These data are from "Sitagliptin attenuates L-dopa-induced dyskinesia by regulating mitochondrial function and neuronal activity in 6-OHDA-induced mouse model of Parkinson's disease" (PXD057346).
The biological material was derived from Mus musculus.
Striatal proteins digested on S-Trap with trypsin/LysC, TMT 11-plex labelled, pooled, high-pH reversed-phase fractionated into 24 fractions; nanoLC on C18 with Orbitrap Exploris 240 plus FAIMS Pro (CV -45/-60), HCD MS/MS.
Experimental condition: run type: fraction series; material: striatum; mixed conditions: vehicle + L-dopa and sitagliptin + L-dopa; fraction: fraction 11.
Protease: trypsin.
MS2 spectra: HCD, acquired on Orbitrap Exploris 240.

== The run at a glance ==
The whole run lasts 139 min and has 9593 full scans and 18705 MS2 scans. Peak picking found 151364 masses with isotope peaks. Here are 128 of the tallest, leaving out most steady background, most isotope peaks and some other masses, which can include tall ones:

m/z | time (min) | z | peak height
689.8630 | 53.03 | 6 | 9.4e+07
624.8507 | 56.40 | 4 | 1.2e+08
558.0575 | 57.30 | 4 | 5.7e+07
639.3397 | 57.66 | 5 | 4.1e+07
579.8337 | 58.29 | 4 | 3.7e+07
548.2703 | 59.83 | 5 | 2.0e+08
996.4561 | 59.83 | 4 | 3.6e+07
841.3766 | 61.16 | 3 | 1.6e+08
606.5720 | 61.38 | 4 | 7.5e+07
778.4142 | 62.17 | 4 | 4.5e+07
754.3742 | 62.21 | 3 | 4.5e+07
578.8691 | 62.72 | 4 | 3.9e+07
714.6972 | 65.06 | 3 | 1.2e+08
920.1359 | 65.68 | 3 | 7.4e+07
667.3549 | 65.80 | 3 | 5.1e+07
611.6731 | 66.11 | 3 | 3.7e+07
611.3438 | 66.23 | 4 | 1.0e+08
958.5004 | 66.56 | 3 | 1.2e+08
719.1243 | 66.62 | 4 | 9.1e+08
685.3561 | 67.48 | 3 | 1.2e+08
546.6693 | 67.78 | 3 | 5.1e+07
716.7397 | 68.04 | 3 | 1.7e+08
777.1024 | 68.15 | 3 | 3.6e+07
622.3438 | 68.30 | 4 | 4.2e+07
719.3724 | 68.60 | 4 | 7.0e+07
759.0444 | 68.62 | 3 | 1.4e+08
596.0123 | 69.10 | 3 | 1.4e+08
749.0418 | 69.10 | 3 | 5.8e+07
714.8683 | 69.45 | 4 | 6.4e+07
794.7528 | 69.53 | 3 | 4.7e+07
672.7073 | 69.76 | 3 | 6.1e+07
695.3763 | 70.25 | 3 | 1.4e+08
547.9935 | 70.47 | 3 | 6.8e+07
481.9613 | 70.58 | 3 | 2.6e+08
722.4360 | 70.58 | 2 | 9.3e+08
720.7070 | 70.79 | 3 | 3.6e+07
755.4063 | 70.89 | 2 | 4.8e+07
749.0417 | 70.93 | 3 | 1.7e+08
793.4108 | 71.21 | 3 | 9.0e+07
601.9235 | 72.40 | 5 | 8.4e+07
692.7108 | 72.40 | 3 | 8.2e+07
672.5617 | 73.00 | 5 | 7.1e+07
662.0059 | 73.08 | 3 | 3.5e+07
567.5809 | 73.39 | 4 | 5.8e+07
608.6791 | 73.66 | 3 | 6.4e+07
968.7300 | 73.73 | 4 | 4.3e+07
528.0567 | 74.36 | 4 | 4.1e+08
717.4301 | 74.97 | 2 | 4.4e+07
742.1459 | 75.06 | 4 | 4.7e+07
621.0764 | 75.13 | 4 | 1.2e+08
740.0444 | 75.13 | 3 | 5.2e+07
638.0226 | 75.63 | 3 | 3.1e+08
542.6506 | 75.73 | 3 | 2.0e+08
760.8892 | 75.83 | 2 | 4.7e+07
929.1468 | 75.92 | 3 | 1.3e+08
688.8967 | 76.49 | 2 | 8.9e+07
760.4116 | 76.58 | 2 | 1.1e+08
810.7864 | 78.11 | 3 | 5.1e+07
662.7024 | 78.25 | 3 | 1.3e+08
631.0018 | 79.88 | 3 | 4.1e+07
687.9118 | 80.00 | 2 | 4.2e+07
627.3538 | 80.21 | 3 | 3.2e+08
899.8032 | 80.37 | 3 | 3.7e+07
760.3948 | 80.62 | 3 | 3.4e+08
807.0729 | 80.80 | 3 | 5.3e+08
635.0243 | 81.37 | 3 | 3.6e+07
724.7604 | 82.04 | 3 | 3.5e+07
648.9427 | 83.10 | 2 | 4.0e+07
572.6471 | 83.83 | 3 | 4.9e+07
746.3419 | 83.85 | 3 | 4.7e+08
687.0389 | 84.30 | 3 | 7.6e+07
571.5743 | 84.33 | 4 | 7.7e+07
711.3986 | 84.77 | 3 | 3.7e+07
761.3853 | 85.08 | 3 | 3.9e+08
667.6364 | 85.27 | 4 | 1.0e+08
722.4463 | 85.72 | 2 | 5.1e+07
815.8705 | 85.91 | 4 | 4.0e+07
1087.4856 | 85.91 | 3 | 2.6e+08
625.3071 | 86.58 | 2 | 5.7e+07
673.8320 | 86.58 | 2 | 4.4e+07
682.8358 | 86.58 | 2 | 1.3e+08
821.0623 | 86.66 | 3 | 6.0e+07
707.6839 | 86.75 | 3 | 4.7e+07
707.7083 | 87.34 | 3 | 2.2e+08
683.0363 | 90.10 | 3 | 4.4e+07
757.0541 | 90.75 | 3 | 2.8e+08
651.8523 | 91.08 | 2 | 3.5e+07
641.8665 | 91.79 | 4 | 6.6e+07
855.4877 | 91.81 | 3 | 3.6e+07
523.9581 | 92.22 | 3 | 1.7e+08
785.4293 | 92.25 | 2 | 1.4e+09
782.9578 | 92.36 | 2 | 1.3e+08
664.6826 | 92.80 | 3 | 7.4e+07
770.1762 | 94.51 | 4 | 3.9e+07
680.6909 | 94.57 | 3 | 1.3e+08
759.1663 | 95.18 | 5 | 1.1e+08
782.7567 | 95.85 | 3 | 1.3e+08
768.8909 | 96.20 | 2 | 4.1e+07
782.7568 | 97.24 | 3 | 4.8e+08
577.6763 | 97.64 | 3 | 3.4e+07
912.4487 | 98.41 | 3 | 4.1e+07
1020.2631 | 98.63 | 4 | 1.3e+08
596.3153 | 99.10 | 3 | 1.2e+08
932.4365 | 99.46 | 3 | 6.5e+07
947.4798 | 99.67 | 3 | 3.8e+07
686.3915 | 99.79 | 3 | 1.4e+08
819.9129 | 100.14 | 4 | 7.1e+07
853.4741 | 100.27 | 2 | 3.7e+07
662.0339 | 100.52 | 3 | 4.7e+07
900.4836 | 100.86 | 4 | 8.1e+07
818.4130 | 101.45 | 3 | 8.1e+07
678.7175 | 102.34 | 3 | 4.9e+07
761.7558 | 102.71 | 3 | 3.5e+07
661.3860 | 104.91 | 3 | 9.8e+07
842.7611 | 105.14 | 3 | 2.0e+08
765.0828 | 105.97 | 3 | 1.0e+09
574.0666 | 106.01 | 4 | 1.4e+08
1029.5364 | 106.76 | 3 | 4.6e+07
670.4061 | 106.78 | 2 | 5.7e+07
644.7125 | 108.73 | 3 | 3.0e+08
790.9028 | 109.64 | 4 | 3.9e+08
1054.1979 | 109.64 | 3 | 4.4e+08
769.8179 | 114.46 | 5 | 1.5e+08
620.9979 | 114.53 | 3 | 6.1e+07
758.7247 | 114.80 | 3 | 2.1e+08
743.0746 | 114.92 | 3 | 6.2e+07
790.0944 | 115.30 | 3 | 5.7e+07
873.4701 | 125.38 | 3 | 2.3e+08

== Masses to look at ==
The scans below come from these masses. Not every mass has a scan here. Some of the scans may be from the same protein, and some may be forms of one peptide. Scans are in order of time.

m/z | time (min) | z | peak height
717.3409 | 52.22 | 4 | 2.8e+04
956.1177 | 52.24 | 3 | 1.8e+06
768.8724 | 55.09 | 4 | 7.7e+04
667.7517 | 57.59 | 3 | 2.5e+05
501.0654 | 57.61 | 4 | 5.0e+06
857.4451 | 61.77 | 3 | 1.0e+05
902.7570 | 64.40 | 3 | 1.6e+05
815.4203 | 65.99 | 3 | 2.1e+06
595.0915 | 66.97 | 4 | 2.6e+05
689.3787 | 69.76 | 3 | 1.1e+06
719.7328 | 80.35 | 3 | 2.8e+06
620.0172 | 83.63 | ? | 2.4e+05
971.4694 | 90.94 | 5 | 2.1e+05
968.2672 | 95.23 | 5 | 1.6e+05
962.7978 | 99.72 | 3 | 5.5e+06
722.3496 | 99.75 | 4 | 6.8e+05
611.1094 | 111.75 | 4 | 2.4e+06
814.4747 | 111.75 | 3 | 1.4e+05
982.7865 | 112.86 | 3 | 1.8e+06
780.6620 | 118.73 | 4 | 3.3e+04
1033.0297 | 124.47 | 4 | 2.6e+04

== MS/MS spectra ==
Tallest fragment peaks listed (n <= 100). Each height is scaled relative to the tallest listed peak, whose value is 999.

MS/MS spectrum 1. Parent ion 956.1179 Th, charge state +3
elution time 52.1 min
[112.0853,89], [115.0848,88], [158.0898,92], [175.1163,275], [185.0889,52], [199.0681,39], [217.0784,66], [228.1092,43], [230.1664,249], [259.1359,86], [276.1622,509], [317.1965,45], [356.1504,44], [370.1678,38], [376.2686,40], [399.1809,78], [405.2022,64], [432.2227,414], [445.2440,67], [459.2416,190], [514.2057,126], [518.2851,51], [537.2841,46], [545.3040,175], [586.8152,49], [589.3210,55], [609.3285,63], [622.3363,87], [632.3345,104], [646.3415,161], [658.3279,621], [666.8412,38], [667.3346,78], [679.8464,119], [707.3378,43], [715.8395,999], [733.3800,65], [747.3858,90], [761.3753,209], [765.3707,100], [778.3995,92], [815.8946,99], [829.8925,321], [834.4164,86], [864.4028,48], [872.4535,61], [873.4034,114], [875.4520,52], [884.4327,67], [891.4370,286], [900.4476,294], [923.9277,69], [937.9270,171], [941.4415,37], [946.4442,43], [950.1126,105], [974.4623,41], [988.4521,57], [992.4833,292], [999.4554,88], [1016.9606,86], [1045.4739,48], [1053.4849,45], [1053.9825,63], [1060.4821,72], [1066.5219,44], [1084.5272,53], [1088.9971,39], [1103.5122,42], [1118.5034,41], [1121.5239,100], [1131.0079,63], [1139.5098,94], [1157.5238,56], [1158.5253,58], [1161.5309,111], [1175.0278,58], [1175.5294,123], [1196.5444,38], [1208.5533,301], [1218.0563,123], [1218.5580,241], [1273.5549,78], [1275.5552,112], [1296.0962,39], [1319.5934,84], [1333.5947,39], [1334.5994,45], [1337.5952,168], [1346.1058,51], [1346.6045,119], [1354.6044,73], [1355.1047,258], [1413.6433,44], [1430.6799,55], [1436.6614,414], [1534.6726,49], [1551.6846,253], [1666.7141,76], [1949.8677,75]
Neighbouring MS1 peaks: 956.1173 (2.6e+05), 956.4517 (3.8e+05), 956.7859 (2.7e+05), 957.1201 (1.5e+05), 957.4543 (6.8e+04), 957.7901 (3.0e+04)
First choice: (tmt)-SDISERPSVDDVESETGSTGALETR (99%)
Protein: Phospholipid transfer protein C2CD2L (C2cd2l, Q80X80)
Assignments: y1 at 175.1163, y2 at 276.1622, y3 at 405.2022, y4 at 518.2851, y5 at 589.3210, y6 at 646.3415, y7 at 747.3858, y8 at 834.4164, y9 at 891.4370, y10 at 992.4833, y11 at 1121.5239, y12 at 1208.5533, y13 at 1337.5952, y14 at 1436.6614, y15 at 1551.6846, y16 at 1666.7141, y19 at 1949.8677, y20++ at 1053.4849, y23++ at 1218.0563, b1 at 317.1965, b2 at 432.2227, b3 at 545.3040, b4 at 632.3345, b5 at 761.3753, b6++ at 459.2416, b10++ at 658.3279, b11 at 1430.6799, b11++ at 715.8395, b12++ at 765.3707, b13++ at 829.8925, b14++ at 873.4034, b15++ at 937.9270, b16++ at 988.4521, b17++ at 1016.9606, b18++ at 1060.4821, b20++ at 1139.5098, b21++ at 1175.0278, b23++ at 1296.0962, b24++ at 1346.6045, y1-NH3 at 158.0898, y2-NH3 at 259.1359, y11-H2O at 1103.5122, y13-H2O at 1319.5934, y15-NH3 at 1534.6726, b6-NH3 at 900.4476, b8-NH3 at 1084.5272, b11-NH3 at 1413.6433, b14-H2O++ at 864.4028, a5 at 733.3800, prec-H2O+++ at 950.1126, internal-PS at 185.0889, internal-SE-H2O at 199.0681, internal-SE at 217.0784, internal-PSVD at 399.1809, internal-PSVDD at 514.2057, imm R-NH3 at 112.0853, cleaved tag at 230.1664, y20++ iso1 at 1053.9825, b21++ iso1 at 1175.5294, y23++ iso1 at 1218.5580

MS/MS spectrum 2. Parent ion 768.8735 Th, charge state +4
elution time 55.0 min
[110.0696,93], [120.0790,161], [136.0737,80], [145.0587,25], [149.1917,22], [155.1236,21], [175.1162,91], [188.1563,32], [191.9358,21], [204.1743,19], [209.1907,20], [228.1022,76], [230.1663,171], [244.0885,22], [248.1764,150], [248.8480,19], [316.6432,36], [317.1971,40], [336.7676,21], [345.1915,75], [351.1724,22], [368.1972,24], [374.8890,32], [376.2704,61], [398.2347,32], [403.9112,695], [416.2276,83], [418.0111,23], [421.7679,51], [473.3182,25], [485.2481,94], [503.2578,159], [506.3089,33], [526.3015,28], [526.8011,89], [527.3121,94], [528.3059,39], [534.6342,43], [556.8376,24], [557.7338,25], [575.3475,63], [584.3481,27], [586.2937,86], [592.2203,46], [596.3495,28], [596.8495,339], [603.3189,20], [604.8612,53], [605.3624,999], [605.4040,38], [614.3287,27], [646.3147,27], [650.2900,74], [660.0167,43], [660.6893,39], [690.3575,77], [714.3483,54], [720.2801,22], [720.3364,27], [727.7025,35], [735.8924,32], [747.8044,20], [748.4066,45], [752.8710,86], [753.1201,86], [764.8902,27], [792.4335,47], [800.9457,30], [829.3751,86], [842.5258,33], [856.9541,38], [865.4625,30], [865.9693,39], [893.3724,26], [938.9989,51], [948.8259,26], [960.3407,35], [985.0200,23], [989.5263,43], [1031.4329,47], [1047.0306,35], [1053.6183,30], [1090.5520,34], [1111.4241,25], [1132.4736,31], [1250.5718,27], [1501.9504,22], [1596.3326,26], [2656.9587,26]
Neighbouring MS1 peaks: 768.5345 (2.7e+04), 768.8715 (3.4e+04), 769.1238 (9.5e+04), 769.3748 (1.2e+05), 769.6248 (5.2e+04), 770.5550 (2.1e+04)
First choice: (tmt)-DASM(ox)QDSDTFEIYDPRNPVNK(tmt)R (99%)
Protein: Spliceosome-associated protein CWC27 homolog (Cwc27, Q3TKY6)
Assignments: y1 at 175.1162, y5 at 842.5258, y5++ at 421.7679, y7++ at 556.8376, y8++ at 605.3624, y8+++ at 403.9112, y11++ at 800.9457, y12++ at 865.4625, y13++ at 938.9989, y14++ at 989.5263, y14+++ at 660.0167, y15++ at 1047.0306, y16++ at 1090.5520, b1 at 345.1915, b2 at 416.2276, b3 at 503.2578, b4 at 650.2900, b6 at 893.3724, y8-NH3++ at 596.8495, y10-NH3++ at 735.8924, y11-NH3++ at 792.4335, y12-NH3++ at 856.9541, b3-H2O at 485.2481, b4-CH4SO at 586.2937, b5-CH4SO at 714.3483, b6-CH4SO at 829.3751, b8-CH4SO at 1031.4329, b9-CH4SO at 1132.4736, a1 at 317.1971, prec-CH4SO++++ at 752.8710, internal-QD at 244.0885, internal-PRN at 368.1972, imm F at 120.0790, imm Y at 136.0737, cleaved tag at 230.1663, prec-CH4SO++++ iso1 at 753.1201, y12++ iso1 at 865.9693

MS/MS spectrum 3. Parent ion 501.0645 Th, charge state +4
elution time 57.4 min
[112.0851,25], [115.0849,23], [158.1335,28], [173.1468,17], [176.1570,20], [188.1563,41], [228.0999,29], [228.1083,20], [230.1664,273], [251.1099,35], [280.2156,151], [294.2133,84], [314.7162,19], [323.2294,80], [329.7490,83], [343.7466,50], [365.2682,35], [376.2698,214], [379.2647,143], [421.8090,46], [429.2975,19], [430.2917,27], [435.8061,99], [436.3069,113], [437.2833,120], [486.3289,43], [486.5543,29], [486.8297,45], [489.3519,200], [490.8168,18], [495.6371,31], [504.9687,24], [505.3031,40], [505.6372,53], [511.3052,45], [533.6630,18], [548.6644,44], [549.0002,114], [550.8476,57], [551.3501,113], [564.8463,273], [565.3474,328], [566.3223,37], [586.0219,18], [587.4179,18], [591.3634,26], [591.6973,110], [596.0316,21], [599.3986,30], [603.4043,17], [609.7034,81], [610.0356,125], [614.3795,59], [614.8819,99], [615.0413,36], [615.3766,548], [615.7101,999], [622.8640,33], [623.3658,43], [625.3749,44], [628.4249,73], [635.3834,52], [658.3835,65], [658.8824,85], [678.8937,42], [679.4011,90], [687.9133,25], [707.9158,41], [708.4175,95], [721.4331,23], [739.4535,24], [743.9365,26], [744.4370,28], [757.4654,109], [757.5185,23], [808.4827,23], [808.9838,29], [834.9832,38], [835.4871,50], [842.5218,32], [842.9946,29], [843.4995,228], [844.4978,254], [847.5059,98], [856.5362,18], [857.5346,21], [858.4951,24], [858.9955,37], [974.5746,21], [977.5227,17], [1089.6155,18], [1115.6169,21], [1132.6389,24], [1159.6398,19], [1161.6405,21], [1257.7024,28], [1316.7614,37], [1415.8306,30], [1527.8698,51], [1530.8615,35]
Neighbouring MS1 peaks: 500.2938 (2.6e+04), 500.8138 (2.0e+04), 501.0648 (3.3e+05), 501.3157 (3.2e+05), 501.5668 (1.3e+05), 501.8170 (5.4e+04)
First choice: (tmt)-K(tmt)VALEEVERLK(tmt) (99%)
Protein: Plectin (Plec, Q9QXS1)
Assignments: y1 at 376.2698, y2 at 489.3519, y3++ at 323.2294, y5++ at 437.2833, y7++ at 566.3223, y8++ at 622.8640, y9++ at 658.3835, y10++ at 707.9158, b1 at 587.4179, b1++ at 294.2133, b2++ at 343.7466, b3 at 757.5185, b3++ at 379.2647, b4++ at 435.8061, b6++ at 564.8463, b7++ at 614.3795, b8++ at 678.8937, b9+++ at 504.9687, y3-NH3 at 628.4249, y3-NH3++ at 314.7162, y4-NH3 at 757.4654, y5-NH3 at 856.5362, imm R-NH3 at 112.0851, cleaved tag at 230.1664, b9+++ iso1 at 505.3031, b9+++ iso2 at 505.6372, b6++ iso1 at 565.3474, y8++ iso1 at 623.3658, y9++ iso1 at 658.8824

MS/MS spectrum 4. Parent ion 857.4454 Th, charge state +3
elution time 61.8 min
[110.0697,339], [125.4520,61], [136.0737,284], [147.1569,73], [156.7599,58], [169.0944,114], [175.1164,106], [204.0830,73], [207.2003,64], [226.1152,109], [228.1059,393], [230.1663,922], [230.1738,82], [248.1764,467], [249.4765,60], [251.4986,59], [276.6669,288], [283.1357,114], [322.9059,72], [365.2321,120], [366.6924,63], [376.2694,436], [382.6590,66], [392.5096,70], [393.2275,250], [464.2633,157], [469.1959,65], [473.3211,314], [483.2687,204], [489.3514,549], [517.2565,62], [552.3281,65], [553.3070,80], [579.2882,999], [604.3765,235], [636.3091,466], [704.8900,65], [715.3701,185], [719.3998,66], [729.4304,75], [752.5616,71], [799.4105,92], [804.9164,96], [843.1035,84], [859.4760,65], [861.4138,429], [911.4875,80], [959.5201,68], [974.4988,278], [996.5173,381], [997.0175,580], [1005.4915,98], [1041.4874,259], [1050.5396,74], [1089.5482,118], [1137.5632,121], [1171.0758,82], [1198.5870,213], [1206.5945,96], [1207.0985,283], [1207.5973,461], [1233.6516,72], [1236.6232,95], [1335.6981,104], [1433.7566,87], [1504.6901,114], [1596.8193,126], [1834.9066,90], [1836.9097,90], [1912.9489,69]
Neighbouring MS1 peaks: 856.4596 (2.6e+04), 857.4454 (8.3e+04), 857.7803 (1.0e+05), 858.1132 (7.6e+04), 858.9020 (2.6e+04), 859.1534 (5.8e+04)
First choice: (tmt)-YADGPQLYVTEQTRN(deam)DIK(tmt) (99%)
Protein: Engulfment and cell motility protein 2 (Elmo2, Q8BHL5)
Assignments: y1 at 376.2694, y2 at 489.3514, y3 at 604.3765, y4 at 719.3998, y8 at 1233.6516, y10 at 1433.7566, y11 at 1596.8193, y15++ at 996.5173, y17++ at 1089.5482, b1 at 393.2275, b2 at 464.2633, b3 at 579.2882, b4 at 636.3091, b6 at 861.4138, b7 at 974.4988, b8 at 1137.5632, b9 at 1236.6232, b16++ at 1041.4874, y6-NH3 at 959.5201, a1 at 365.2321, internal-PQ at 226.1152, internal-GPQ at 283.1357, imm Y at 136.0737, cleaved tag at 230.1663, y15++ iso1 at 997.0175

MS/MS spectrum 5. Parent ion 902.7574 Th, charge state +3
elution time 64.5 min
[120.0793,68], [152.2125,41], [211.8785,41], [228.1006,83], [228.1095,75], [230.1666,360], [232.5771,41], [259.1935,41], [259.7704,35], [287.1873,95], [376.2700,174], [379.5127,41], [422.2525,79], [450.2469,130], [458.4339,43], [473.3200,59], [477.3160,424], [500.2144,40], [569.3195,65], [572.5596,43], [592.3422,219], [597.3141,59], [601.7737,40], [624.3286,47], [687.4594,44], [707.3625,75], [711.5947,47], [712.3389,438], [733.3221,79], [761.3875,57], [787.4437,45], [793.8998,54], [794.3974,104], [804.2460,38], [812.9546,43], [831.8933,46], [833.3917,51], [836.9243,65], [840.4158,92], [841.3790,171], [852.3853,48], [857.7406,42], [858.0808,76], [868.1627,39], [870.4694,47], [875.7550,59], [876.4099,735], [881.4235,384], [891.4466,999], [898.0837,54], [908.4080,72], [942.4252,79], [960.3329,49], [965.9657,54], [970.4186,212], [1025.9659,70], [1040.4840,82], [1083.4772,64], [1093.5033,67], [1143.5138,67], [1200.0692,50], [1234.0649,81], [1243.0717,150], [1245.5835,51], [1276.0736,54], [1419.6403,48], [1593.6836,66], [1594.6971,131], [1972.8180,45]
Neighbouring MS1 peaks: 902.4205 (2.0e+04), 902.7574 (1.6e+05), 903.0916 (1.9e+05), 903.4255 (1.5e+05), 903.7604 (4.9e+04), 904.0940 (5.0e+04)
First choice: (tmt)-GYFDEEM(ox)NRILSDPSDDTK(tmt) (99%)
Protein: Plectin (Plec, Q9QXS1)
Assignments: y1 at 376.2700, y2 at 477.3160, y3 at 592.3422, y4 at 707.3625, y5 at 794.3974, y6 at 891.4466, y8 at 1093.5033, b1 at 287.1873, b2 at 450.2469, b3 at 597.3141, b4 at 712.3389, b5 at 841.3790, b6 at 970.4186, b13++ at 908.4080, a1 at 259.1935, a2 at 422.2525, a3 at 569.3195, a6 at 942.4252, prec-CH4SO+++ at 881.4235, imm F at 120.0793, cleaved tag at 230.1666

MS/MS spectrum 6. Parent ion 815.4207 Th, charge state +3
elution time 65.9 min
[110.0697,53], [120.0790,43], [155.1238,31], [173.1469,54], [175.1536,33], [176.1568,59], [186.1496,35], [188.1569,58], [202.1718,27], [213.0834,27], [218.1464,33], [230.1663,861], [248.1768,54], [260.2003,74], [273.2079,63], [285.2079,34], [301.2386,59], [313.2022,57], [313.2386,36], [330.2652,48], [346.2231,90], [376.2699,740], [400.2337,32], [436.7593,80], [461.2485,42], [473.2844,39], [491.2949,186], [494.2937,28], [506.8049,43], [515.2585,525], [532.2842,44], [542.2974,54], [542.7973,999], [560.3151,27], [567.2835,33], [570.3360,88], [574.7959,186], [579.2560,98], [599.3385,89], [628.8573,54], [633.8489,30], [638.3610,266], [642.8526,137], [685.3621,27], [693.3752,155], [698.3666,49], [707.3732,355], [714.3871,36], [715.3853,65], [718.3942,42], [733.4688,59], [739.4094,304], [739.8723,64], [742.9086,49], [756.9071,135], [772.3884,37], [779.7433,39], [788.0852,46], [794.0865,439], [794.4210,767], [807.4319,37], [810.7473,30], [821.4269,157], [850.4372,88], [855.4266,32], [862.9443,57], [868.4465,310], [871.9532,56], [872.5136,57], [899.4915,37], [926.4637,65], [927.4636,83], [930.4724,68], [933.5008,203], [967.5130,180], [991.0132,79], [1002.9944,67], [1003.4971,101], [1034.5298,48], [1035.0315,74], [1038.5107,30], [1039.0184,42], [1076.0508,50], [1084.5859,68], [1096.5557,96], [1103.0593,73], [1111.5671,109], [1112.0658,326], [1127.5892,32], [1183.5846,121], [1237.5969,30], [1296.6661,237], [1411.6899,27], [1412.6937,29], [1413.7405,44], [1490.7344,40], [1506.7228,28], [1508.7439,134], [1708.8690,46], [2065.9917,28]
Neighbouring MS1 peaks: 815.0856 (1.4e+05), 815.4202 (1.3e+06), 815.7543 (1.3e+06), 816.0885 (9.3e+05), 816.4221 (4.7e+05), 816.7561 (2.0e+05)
First choice: (tmt)-M(ox)SDK(tmt)PDLSEVETFDK(tmt) (99%)
Protein: Thymosin beta 15b like (Tmsb15l, Q8C0W0)
Assignments: y1 at 376.2699, y2 at 491.2949, y3 at 638.3610, y4 at 739.4094, y5 at 868.4465, y6 at 967.5130, y7 at 1096.5557, y8 at 1183.5846, y9 at 1296.6661, y10 at 1411.6899, y11 at 1508.7439, y12++ at 933.5008, y13++ at 991.0132, y14++ at 1034.5298, b3 at 579.2560, b6++ at 574.7959, y2-H2O at 473.2844, y5-H2O at 850.4372, y11-H2O at 1490.7344, b2-CH4SO at 400.2337, b3-CH4SO at 515.2585, b4-CH4SO at 872.5136, b6-CH4SO at 1084.5859, b9-CH4SO at 1413.7405, prec-CH4SO+++ at 794.0865, internal-SDK(tmt) at 560.3151, internal-DK(tmt)P at 570.3360, internal-DK(tmt)PD at 685.3621, imm F at 120.0790, cleaved tag at 230.1663, prec-CH4SO+++ iso1 at 794.4210, y14++ iso1 at 1035.0315, y10 iso1 at 1412.6937

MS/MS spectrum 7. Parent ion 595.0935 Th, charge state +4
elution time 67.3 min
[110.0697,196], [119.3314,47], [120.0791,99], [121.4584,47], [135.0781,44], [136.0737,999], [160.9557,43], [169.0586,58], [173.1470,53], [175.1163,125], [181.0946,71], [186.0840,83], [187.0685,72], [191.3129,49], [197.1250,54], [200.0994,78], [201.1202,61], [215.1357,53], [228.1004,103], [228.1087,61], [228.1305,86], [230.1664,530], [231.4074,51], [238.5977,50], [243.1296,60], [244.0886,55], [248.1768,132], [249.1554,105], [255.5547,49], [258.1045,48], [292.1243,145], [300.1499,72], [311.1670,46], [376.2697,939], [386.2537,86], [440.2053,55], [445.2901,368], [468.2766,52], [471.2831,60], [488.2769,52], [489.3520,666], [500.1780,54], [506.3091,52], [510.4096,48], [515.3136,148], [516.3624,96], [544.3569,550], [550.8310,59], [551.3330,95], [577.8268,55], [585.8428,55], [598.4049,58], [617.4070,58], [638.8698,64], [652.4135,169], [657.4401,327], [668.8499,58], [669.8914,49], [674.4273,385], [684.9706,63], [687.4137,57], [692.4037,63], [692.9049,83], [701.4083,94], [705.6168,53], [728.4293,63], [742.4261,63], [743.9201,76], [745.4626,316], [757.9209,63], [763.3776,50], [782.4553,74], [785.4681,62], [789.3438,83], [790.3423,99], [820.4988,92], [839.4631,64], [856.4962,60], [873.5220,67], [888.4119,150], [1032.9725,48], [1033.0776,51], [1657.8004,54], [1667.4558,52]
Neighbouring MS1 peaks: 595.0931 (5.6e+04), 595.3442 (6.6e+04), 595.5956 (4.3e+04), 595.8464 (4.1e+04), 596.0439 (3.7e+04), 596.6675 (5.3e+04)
First choice: SK(tmt)VIYQSLEGAVQAGQLK(tmt) (99%)
Protein: Plectin (Plec, Q9QXS1)
Assignments: y1 at 376.2697, y2 at 489.3520, y3 at 617.4070, y4 at 674.4273, y5 at 745.4626, y6 at 873.5220, y9++ at 550.8310, b2 at 445.2901, b3 at 544.3569, b4 at 657.4401, b5 at 820.4988, y6-NH3 at 856.4962, b12-H2O++ at 743.9201, a3 at 516.3624, internal-EG-H2O at 169.0586, internal-GQ at 186.0840, internal-EG at 187.0685, internal-QA at 200.0994, internal-SL at 201.1202, internal-LE-CO at 215.1357, internal-VQ at 228.1305, internal-LE at 243.1296, internal-EGA at 258.1045, internal-YQ at 292.1243, internal-LEG at 300.1499, imm Y at 136.0737, cleaved tag at 230.1664

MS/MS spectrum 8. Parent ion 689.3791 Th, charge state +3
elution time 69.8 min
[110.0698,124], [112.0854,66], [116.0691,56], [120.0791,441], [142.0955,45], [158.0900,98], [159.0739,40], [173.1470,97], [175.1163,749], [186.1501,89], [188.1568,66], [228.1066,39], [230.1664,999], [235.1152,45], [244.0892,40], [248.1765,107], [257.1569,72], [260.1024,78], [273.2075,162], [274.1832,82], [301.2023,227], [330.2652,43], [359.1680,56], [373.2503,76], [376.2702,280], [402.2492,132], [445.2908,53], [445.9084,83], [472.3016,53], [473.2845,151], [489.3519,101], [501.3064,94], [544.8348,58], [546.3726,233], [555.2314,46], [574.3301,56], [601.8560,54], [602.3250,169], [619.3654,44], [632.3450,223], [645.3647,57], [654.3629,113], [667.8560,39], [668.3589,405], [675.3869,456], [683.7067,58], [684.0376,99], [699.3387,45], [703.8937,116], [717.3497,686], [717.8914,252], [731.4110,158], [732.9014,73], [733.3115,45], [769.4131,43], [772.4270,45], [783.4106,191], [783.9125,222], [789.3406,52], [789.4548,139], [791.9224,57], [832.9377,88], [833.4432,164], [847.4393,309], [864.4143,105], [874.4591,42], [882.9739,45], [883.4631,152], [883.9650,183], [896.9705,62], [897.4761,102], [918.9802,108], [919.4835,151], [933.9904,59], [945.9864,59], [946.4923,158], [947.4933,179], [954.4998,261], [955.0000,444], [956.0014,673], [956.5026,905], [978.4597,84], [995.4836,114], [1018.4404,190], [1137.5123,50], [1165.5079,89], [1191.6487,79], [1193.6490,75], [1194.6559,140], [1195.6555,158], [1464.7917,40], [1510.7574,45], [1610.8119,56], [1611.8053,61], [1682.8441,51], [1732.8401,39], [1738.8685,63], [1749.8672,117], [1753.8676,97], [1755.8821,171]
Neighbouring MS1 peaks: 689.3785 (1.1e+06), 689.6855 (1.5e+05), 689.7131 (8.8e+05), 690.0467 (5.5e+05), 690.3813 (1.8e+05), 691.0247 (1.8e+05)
First choice: (tmt)-ATAEDFNK(tmt)VMQVVR (99%)
Protein: Engulfment and cell motility protein 2 (Elmo2, Q8BHL5)
Assignments: y1 at 175.1163, y2 at 274.1832, y3 at 373.2503, y4 at 501.3064, y5 at 632.3450, y6 at 731.4110, y7++ at 544.8348, y8++ at 601.8560, y9++ at 675.3869, y10 at 1464.7917, y10++ at 732.9014, y12++ at 832.9377, y13++ at 883.4631, b1 at 301.2023, b2 at 402.2492, b3 at 473.2845, b4 at 602.3250, b5 at 717.3497, b6 at 864.4143, b7 at 978.4597, b8++ at 668.3589, b9++ at 717.8914, b10++ at 783.4106, b11++ at 847.4393, b12++ at 896.9705, y1-NH3 at 158.0900, y2-NH3 at 257.1569, y13-H2O++ at 874.4591, b5-H2O at 699.3387, a1 at 273.2075, a3 at 445.2908, a4 at 574.3301, prec-NH3+++ at 683.7067, internal-MQ at 260.1024, internal-VMQ at 359.1680, internal-NK(tmt) at 472.3016, internal-FNK(tmt) at 619.3654, imm R-NH3 at 112.0854, imm F at 120.0791, cleaved tag at 230.1664, prec-NH3+++ iso1 at 684.0376, b10++ iso1 at 783.9125, y12++ iso1 at 833.4432, y13++ iso1 at 883.9650, b12++ iso1 at 897.4761

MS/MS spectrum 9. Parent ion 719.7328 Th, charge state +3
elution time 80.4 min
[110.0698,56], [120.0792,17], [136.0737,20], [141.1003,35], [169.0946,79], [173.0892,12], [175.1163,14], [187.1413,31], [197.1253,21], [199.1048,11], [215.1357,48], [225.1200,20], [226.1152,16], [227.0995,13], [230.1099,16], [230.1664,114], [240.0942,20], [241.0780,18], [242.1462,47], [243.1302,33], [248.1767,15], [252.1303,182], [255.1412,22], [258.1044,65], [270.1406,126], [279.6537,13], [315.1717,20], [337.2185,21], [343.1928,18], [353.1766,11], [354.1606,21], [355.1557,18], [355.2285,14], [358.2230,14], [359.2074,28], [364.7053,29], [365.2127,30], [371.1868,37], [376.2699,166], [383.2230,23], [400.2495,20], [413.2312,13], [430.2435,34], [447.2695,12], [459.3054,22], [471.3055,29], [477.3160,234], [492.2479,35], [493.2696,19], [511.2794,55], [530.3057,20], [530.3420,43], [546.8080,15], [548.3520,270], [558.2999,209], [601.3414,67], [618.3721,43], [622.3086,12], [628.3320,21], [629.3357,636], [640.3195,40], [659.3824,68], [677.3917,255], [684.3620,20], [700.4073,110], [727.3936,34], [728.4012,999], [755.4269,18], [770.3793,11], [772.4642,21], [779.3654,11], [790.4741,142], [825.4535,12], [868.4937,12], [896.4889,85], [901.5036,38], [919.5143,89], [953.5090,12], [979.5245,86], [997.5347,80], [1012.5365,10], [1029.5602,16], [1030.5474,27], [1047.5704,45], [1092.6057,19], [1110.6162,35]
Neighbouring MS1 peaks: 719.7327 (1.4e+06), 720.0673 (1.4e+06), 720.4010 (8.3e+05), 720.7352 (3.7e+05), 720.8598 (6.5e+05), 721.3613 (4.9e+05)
First choice: (tmt)-EAQAVPATLQELEATK(tmt) (99%)
Protein: Plectin (Plec, Q9QXS1)
Assignments: y1 at 376.2699, y2 at 477.3160, y3 at 548.3520, y4 at 677.3917, y5 at 790.4741, y6 at 919.5143, y7 at 1047.5704, b1 at 359.2074, b2 at 430.2435, b3 at 558.2999, b4 at 629.3357, b5 at 728.4012, b6 at 825.4535, b7 at 896.4889, b8 at 997.5347, b9 at 1110.6162, y2-H2O at 459.3054, y3-H2O at 530.3420, y4-H2O at 659.3824, y5-H2O at 772.4642, y6-H2O at 901.5036, y7-H2O at 1029.5602, y7-NH3 at 1030.5474, b8-H2O at 979.5245, b9-H2O at 1092.6057, a3 at 530.3057, a4 at 601.3414, a5 at 700.4073, a7 at 868.4937, internal-PA-CO at 141.1003, internal-PA at 169.0946, internal-AT at 173.0892, internal-TL-CO at 187.1413, internal-VP at 197.1253, internal-TL at 215.1357, internal-EL-H2O at 225.1200, internal-QE-CO at 230.1099, internal-QE-H2O at 240.0942, internal-LQ at 242.1462, internal-EL at 243.1302, internal-PAT-H2O at 252.1303, internal-QE at 258.1044, internal-PAT at 270.1406, internal-TLQ at 343.1928, internal-LQE-H2O at 353.1766, internal-LQE at 371.1868, internal-PATL at 383.2230, internal-PATLQ at 511.2794, internal-PATLQE at 640.3195, cleaved tag at 230.1664

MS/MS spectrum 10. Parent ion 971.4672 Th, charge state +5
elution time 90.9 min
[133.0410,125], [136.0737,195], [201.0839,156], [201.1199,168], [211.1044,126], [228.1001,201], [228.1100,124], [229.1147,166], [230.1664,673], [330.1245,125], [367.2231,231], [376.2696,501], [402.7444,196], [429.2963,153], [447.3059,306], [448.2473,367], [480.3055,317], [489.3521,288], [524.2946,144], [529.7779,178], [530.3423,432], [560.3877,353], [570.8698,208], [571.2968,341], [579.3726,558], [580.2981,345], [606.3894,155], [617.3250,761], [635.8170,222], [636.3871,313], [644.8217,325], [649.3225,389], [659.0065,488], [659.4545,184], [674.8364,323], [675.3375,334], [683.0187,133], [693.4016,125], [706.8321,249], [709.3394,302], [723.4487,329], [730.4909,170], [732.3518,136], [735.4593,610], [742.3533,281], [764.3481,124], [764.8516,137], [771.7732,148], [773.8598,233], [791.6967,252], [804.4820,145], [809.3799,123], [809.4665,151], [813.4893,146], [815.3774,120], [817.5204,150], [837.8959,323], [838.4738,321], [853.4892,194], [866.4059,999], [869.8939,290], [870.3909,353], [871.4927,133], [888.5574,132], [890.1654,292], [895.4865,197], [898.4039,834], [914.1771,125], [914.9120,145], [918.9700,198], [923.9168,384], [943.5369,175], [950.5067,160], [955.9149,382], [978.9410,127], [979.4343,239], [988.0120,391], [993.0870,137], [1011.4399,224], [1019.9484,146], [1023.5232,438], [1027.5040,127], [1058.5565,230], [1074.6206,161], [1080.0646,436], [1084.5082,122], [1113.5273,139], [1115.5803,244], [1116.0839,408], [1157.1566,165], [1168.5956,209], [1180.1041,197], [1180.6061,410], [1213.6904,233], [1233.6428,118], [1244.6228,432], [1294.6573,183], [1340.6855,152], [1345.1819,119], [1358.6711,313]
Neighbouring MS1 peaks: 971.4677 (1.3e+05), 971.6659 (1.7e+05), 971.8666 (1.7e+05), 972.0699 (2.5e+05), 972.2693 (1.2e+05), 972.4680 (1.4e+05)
First choice: (tmt)-HLVGVC(cam)YTEEEAK(tmt)ALAEEVEVQDGPNDDGEM(ox)FMRPGK(tmt) (50%); alternatively (tmt)-HLVGVC(cam)YTEEEAK(tmt)ALAEEVEVQDGPNDDGEMFM(ox)RPGK(tmt) (45%)
The doubt is over which residue is modified.
Protein: Cytochrome c1, heme protein, mitochondrial (Cyc1, Q9D0M3)
Assignments, taking the likeliest candidate: y1 at 376.2696, y3 at 530.3423, y9++ at 649.3225, y10++ at 706.8321, y11++ at 764.3481, y13++ at 869.8939, y14++ at 898.4039, y15++ at 955.9149, y16++ at 1019.9484, b1 at 367.2231, b2 at 480.3055, b3 at 579.3726, b4 at 636.3871, b5 at 735.4593, b6 at 895.4865, b6++ at 448.2473, b7 at 1058.5565, b7++ at 529.7779, b8++ at 580.2981, b9++ at 644.8217, b10++ at 709.3394, b11++ at 773.8598, b12++ at 809.3799, b13++ at 988.0120, b13+++ at 659.0065, b14++ at 1023.5232, b15++ at 1080.0646, b16++ at 1115.5803, b17++ at 1180.1041, b18++ at 1244.6228, b20++ at 1358.6711, y9-CH4SO at 1233.6428, y9-CH4SO++ at 617.3250, y10-CH4SO++ at 674.8364, y11-CH4SO++ at 732.3518, y13-CH4SO++ at 837.8959, y14-CH4SO++ at 866.4059, y15-CH4SO++ at 923.9168, y16-NH3++ at 1011.4399, b8-H2O++ at 571.2968, b9-H2O++ at 635.8170, b11-H2O++ at 764.8516, internal-EEA at 330.1245, imm C(cam) at 133.0410, imm Y at 136.0737, cleaved tag at 230.1664, y10-CH4SO++ iso1 at 675.3375, y13++ iso1 at 870.3909, b16++ iso1 at 1116.0839, b17++ iso1 at 1180.6061
Apparently also in the isolation window: (tmt)-K(tmt)QAQILASEAEK(tmt)AEQINQAAGEASAVLAK(tmt) [z=4] - y2 at 447.3059, y3 at 560.3877, y4 at 659.4545, y5 at 730.4909, y6 at 817.5204, y7 at 888.5574, y9 at 1074.6206

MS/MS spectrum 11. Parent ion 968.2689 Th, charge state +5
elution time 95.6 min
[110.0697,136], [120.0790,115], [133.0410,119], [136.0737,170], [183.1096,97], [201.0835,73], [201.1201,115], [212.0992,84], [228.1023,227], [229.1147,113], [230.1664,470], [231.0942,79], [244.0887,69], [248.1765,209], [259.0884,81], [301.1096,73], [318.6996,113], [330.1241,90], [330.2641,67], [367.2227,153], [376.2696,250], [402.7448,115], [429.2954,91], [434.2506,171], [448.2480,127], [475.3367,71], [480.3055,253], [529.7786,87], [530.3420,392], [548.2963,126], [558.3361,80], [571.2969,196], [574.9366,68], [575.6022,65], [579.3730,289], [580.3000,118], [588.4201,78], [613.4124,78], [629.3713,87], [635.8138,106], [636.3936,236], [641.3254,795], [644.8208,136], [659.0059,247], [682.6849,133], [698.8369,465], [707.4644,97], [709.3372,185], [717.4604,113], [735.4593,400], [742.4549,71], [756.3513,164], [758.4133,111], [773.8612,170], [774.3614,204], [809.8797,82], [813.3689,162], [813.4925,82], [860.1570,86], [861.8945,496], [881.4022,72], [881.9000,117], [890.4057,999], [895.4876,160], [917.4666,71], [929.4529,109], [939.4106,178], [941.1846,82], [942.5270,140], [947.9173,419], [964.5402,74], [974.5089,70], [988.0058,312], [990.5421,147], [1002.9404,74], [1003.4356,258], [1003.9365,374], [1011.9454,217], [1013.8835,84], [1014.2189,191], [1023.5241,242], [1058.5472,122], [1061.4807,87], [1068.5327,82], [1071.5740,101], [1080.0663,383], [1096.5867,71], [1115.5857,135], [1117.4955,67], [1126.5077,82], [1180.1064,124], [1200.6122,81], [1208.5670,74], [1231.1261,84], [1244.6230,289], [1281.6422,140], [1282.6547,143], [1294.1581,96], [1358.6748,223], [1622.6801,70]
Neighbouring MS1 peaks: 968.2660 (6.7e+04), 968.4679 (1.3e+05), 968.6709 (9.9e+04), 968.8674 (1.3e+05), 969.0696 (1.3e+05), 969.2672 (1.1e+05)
First choice: (tmt)-HLVGVC(cam)YTEEEAK(tmt)ALAEEVEVQDGPNDDGEMFMRPGK(tmt) (99%)
Protein: Cytochrome c1, heme protein, mitochondrial (Cyc1, Q9D0M3)
Assignments: y1 at 376.2696, y3 at 530.3420, y6 at 964.5402, y7++ at 548.2963, y9 at 1281.6422, y9++ at 641.3254, y10++ at 698.8369, y11++ at 756.3513, y12++ at 813.3689, y13++ at 861.8945, y13+++ at 574.9366, y14++ at 890.4057, y15++ at 947.9173, y16++ at 1011.9454, y17++ at 1061.4807, b1 at 367.2227, b2 at 480.3055, b3 at 579.3730, b4 at 636.3936, b4++ at 318.6996, b5 at 735.4593, b6 at 895.4876, b6++ at 448.2480, b7 at 1058.5472, b7++ at 529.7786, b8++ at 580.3000, b9++ at 644.8208, b10++ at 709.3372, b11++ at 773.8612, b13++ at 988.0058, b13+++ at 659.0059, b14++ at 1023.5241, b14+++ at 682.6849, b15++ at 1080.0663, b16++ at 1115.5857, b17++ at 1180.1064, b18++ at 1244.6230, b19++ at 1294.1581, b20++ at 1358.6748, y14-H2O++ at 881.4022, y14-NH3++ at 881.9000, y15-NH3++ at 939.4106, y16-H2O++ at 1002.9404, y16-NH3++ at 1003.4356, y18-NH3++ at 1117.4955, b8-H2O++ at 571.2969, b9-H2O++ at 635.8138, a5 at 707.4644, internal-EA at 201.0835, internal-EV-CO at 201.1201, internal-PN at 212.0992, internal-EV at 229.1147, internal-TE at 231.0942, internal-QD at 244.0887, internal-EE at 259.0884, internal-QDG at 301.1096, internal-EEA at 330.1241, internal-AK(tmt) at 429.2954, internal-EAK(tmt) at 558.3361, internal-AK(tmt)AL at 613.4124, internal-EAK(tmt)A at 629.3713, imm H at 110.0697, imm F at 120.0790, imm C(cam) at 133.0410, imm Y at 136.0737, cleaved tag at 230.1664, b11++ iso1 at 774.3614, y16-NH3++ iso1 at 1003.9365, y9 iso1 at 1282.6547

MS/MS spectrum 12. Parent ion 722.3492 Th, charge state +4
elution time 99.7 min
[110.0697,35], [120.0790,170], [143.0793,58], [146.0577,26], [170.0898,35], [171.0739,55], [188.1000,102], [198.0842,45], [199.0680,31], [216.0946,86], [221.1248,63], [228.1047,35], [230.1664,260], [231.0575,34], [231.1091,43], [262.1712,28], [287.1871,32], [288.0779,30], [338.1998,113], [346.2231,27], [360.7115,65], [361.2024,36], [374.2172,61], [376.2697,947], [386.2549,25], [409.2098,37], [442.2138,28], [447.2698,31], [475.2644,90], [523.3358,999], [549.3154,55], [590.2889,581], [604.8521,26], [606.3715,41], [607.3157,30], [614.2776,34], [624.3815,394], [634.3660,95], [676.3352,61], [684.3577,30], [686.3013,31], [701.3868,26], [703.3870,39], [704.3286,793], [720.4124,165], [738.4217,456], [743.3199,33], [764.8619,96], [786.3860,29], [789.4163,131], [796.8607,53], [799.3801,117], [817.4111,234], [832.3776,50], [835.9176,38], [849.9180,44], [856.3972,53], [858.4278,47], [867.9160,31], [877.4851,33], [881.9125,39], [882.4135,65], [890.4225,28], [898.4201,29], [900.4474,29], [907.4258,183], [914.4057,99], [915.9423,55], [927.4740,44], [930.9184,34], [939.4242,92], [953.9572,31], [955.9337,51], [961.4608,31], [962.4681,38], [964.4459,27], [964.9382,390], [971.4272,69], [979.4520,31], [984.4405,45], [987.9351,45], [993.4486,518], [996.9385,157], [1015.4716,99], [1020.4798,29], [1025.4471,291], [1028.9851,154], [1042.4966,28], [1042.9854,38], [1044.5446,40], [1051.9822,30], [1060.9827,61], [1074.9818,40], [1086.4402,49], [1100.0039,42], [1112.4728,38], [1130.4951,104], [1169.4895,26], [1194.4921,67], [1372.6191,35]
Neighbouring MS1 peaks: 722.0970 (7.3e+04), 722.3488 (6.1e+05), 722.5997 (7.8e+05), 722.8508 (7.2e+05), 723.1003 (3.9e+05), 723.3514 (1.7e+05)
First choice: (tmt)-GSTDNLM(ox)DDIERAVDDGVNTFK(tmt) (99%)
Protein: T-complex protein 1 subunit theta (Cct8, P42932)
Assignments: y1 at 376.2697, y2 at 523.3358, y2++ at 262.1712, y3 at 624.3815, y4 at 738.4217, b1 at 287.1871, b2 at 374.2172, b3 at 475.2644, b4 at 590.2889, b5 at 704.3286, b6 at 817.4111, b7 at 964.4459, b9 at 1194.4921, b12++ at 796.8607, b13++ at 832.3776, b14++ at 881.9125, b15++ at 939.4242, b16++ at 996.9385, b17++ at 1025.4471, b18++ at 1074.9818, y3-H2O at 606.3715, y4-H2O at 720.4124, y4-H2O++ at 360.7115, y4-NH3++ at 361.2024, y6-NH3 at 877.4851, b7-CH4SO at 900.4474, b8-CH4SO at 1015.4716, b9-CH4SO at 1130.4951, b11-CH4SO at 1372.6191, b15-NH3++ at 930.9184, b16-H2O++ at 987.9351, a2 at 346.2231, a3 at 447.2698, a5 at 676.3352, a6 at 789.4163, internal-NT-CO at 188.1000, internal-NT-H2O at 198.0842, internal-NT at 216.0946, internal-DD at 231.0575, internal-DDG at 288.0779, imm F at 120.0790, cleaved tag at 230.1664, b14++ iso1 at 882.4135

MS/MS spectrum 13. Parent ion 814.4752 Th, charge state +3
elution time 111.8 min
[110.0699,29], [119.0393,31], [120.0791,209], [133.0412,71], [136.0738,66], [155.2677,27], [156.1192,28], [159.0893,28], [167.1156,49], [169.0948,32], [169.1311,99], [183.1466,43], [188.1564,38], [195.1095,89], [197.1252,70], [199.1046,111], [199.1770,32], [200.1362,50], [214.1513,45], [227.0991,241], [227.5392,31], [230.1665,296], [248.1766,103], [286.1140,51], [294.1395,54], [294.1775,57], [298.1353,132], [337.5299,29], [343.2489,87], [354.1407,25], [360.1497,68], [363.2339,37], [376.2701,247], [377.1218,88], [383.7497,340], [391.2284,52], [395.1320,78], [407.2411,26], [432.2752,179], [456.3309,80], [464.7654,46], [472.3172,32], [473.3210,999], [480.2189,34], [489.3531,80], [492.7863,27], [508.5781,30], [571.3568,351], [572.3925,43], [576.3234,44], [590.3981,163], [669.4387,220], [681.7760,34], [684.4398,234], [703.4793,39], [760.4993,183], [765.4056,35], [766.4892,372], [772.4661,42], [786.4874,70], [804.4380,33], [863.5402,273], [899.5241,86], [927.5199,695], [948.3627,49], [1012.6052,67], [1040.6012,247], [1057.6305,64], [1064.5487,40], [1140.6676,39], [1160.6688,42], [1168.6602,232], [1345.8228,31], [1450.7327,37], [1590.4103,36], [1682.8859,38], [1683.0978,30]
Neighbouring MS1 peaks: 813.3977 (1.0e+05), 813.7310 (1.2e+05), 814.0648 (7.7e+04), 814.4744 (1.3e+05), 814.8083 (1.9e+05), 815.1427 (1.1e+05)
First choice: (tmt)-LLDLENIQIPEAPPPVPK(tmt) (99%)
Protein: Engulfment and cell motility protein 2 (Elmo2, Q8BHL5)
Assignments: y1 at 376.2701, y2 at 473.3210, y3 at 572.3925, y4 at 669.4387, y5 at 766.4892, y5++ at 383.7497, y6 at 863.5402, y6++ at 432.2752, y9 at 1160.6688, b1 at 343.2489, b2 at 456.3309, b3 at 571.3568, b4 at 684.4398, b6 at 927.5199, b7 at 1040.6012, b8 at 1168.6602, a6 at 899.5241, a7 at 1012.6052, a8 at 1140.6676, internal-PP-CO at 167.1156, internal-AP at 169.0948, internal-PV-CO at 169.1311, internal-PP at 195.1095, internal-PV at 197.1252, internal-PE-CO at 199.1046, internal-PE at 227.0991, internal-PPV at 294.1775, internal-PEA at 298.1353, internal-PPPV at 391.2284, cleaved tag at 230.1665

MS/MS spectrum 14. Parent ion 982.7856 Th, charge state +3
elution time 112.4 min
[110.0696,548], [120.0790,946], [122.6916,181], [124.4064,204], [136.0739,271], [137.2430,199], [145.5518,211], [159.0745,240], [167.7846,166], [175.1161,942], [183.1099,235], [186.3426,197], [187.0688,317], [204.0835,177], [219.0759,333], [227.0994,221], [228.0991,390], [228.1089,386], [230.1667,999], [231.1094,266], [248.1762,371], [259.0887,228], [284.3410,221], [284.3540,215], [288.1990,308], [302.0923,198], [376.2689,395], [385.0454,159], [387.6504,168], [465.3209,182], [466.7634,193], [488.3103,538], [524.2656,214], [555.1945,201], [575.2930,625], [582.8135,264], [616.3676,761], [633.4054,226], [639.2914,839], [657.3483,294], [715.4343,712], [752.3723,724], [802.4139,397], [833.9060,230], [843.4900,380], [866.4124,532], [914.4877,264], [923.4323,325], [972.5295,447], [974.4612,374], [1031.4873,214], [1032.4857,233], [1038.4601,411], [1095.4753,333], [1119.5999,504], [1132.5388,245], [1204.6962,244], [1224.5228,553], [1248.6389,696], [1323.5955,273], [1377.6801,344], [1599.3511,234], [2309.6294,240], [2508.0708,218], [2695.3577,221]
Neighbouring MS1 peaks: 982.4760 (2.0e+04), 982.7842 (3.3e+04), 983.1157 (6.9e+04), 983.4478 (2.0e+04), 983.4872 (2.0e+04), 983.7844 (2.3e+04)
First choice: (tmt)-M(ox)FDLNGDGEVDMEEFEQVQSIIR (99%)
Protein: Calcium uptake protein 1, mitochondrial (Micu1, Q8VCX5)
Assignments: y1 at 175.1161, y2 at 288.1990, y4 at 488.3103, y5 at 616.3676, y6 at 715.4343, y7 at 843.4900, y8 at 972.5295, y9 at 1119.5999, y10 at 1248.6389, y11 at 1377.6801, b2 at 524.2656, b3 at 639.2914, b4 at 752.3723, b5 at 866.4124, b6 at 923.4323, b7 at 1038.4601, b8 at 1095.4753, b9 at 1224.5228, b10 at 1323.5955, b3-CH4SO at 575.2930, b5-CH4SO at 802.4139, b7-CH4SO at 974.4612, b8-CH4SO at 1031.4873, internal-GE-CO at 159.0745, internal-GE at 187.0688, internal-EE at 259.0887, internal-DGE at 302.0923, imm F at 120.0790, cleaved tag at 230.1667, b8-CH4SO iso1 at 1032.4857

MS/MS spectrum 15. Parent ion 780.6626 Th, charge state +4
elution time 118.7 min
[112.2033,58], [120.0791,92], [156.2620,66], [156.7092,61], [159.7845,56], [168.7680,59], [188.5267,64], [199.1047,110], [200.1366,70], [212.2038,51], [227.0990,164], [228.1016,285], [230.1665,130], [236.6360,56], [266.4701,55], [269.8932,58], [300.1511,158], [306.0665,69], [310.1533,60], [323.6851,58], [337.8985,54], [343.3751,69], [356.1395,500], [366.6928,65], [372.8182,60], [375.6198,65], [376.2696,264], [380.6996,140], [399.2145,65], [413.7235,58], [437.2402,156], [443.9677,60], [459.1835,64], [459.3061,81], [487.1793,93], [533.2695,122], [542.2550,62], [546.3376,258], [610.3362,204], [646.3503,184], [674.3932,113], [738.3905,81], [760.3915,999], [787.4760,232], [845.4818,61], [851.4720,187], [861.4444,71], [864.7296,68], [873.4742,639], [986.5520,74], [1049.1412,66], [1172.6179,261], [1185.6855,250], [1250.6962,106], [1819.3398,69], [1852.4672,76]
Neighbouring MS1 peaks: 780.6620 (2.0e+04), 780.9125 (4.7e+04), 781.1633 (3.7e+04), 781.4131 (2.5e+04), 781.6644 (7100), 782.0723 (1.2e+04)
First choice: (tmt)-TDSINILADVLPEEMPTTVLQSM(ox)K(tmt) (90%)
Protein: Striatin-interacting protein 1 (Strip1, Q8C079)
Assignments: y1 at 376.2696, y3 at 610.3362, y4 at 738.3905, y5 at 851.4720, b3 at 533.2695, b4 at 646.3503, b5 at 760.3915, b6 at 873.4742, b7 at 986.5520, b9 at 1172.6179, y2-CH4SO at 459.3061, y3-CH4SO at 546.3376, y4-CH4SO at 674.3932, y5-CH4SO at 787.4760, y9-CH4SO at 1185.6855, a6 at 845.4818, internal-LAD at 300.1511, internal-PEE at 356.1395, internal-LADV at 399.2145, internal-EMPT at 459.1835, internal-PEEM at 487.1793, cleaved tag at 230.1665

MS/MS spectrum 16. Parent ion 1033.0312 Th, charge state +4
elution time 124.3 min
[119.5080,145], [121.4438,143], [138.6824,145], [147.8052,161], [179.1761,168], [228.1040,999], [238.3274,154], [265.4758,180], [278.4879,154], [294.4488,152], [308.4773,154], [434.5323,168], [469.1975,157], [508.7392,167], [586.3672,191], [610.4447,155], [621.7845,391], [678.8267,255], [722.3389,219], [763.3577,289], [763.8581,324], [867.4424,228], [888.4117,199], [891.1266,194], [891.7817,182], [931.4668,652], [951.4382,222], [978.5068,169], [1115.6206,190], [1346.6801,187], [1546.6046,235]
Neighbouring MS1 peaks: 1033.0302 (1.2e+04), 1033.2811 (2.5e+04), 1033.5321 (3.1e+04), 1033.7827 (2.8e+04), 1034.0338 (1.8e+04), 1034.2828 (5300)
First choice: (tmt)-ERDEEQPELSTVEELIK(tmt)DAIVSTQPAMMVNLR (60%)
Protein: Phospholipid transfer protein C2CD2L (C2cd2l, Q80X80), if the peptide is right
Assignments: y8 at 931.4668, y12 at 1346.6801, b5 at 888.4117, b6++ at 508.7392, b8++ at 621.7845, b11-H2O++ at 763.3577, b11-NH3++ at 763.8581, internal-IK(tmt)D at 586.3672

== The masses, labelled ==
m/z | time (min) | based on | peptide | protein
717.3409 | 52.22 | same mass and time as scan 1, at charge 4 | (tmt)-SDISERPSVDDVESETGSTGALETR | C2cd2l
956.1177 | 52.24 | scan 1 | (tmt)-SDISERPSVDDVESETGSTGALETR | C2cd2l
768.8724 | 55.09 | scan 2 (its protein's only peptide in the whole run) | (tmt)-DASM(ox)QDSDTFEIYDPRNPVNK(tmt)R | Cwc27 (rests on one peptide)
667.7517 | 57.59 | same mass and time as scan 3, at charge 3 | (tmt)-K(tmt)VALEEVERLK(tmt) | Plec
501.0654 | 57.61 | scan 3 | (tmt)-K(tmt)VALEEVERLK(tmt) | Plec
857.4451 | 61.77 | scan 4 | (tmt)-YADGPQLYVTEQTRN(deam)DIK(tmt) | Elmo2
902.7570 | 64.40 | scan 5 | (tmt)-GYFDEEM(ox)NRILSDPSDDTK(tmt) | Plec
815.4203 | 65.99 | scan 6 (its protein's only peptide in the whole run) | (tmt)-M(ox)SDK(tmt)PDLSEVETFDK(tmt) | Tmsb15l (rests on one peptide)
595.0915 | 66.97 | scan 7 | SK(tmt)VIYQSLEGAVQAGQLK(tmt) | Plec
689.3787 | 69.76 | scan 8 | (tmt)-ATAEDFNK(tmt)VMQVVR | Elmo2
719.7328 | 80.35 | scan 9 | (tmt)-EAQAVPATLQELEATK(tmt) | Plec
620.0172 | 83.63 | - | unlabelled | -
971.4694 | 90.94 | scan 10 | (tmt)-HLVGVC(cam)YTEEEAK(tmt)ALAEEVEVQDGPNDDGEM(ox)FMRPGK(tmt) (site uncertain) | Cyc1
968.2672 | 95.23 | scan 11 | (tmt)-HLVGVC(cam)YTEEEAK(tmt)ALAEEVEVQDGPNDDGEMFMRPGK(tmt) | Cyc1
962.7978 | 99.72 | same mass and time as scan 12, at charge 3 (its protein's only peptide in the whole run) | (tmt)-GSTDNLM(ox)DDIERAVDDGVNTFK(tmt) | Cct8 (rests on one peptide)
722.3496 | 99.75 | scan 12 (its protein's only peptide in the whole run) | (tmt)-GSTDNLM(ox)DDIERAVDDGVNTFK(tmt) | Cct8 (rests on one peptide)
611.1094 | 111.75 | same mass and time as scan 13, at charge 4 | (tmt)-LLDLENIQIPEAPPPVPK(tmt) | Elmo2
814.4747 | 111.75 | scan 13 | (tmt)-LLDLENIQIPEAPPPVPK(tmt) | Elmo2
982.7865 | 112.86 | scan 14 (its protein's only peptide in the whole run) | (tmt)-M(ox)FDLNGDGEVDMEEFEQVQSIIR | Micu1 (rests on one peptide)
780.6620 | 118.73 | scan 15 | (tmt)-TDSINILADVLPEEMPTTVLQSM(ox)K(tmt) | Strip1
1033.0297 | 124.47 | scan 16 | (tmt)-ERDEEQPELSTVEELIK(tmt)DAIVSTQPAMMVNLR (uncertain) | C2cd2l, if the peptide is right

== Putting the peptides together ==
- Scans 3, 5, 7 and 9: 4 peptides of Plectin (Plec, Q9QXS1). These scans cover residues 487-504, 1259-1274, 2150-2160 and 2977-2995 of its 4691 residues.
- Scans 4, 8 and 13: 3 peptides of Engulfment and cell motility protein 2 (Elmo2, Q8BHL5). These scans cover residues 53-70, 477-490 and 703-720 of its 732 residues.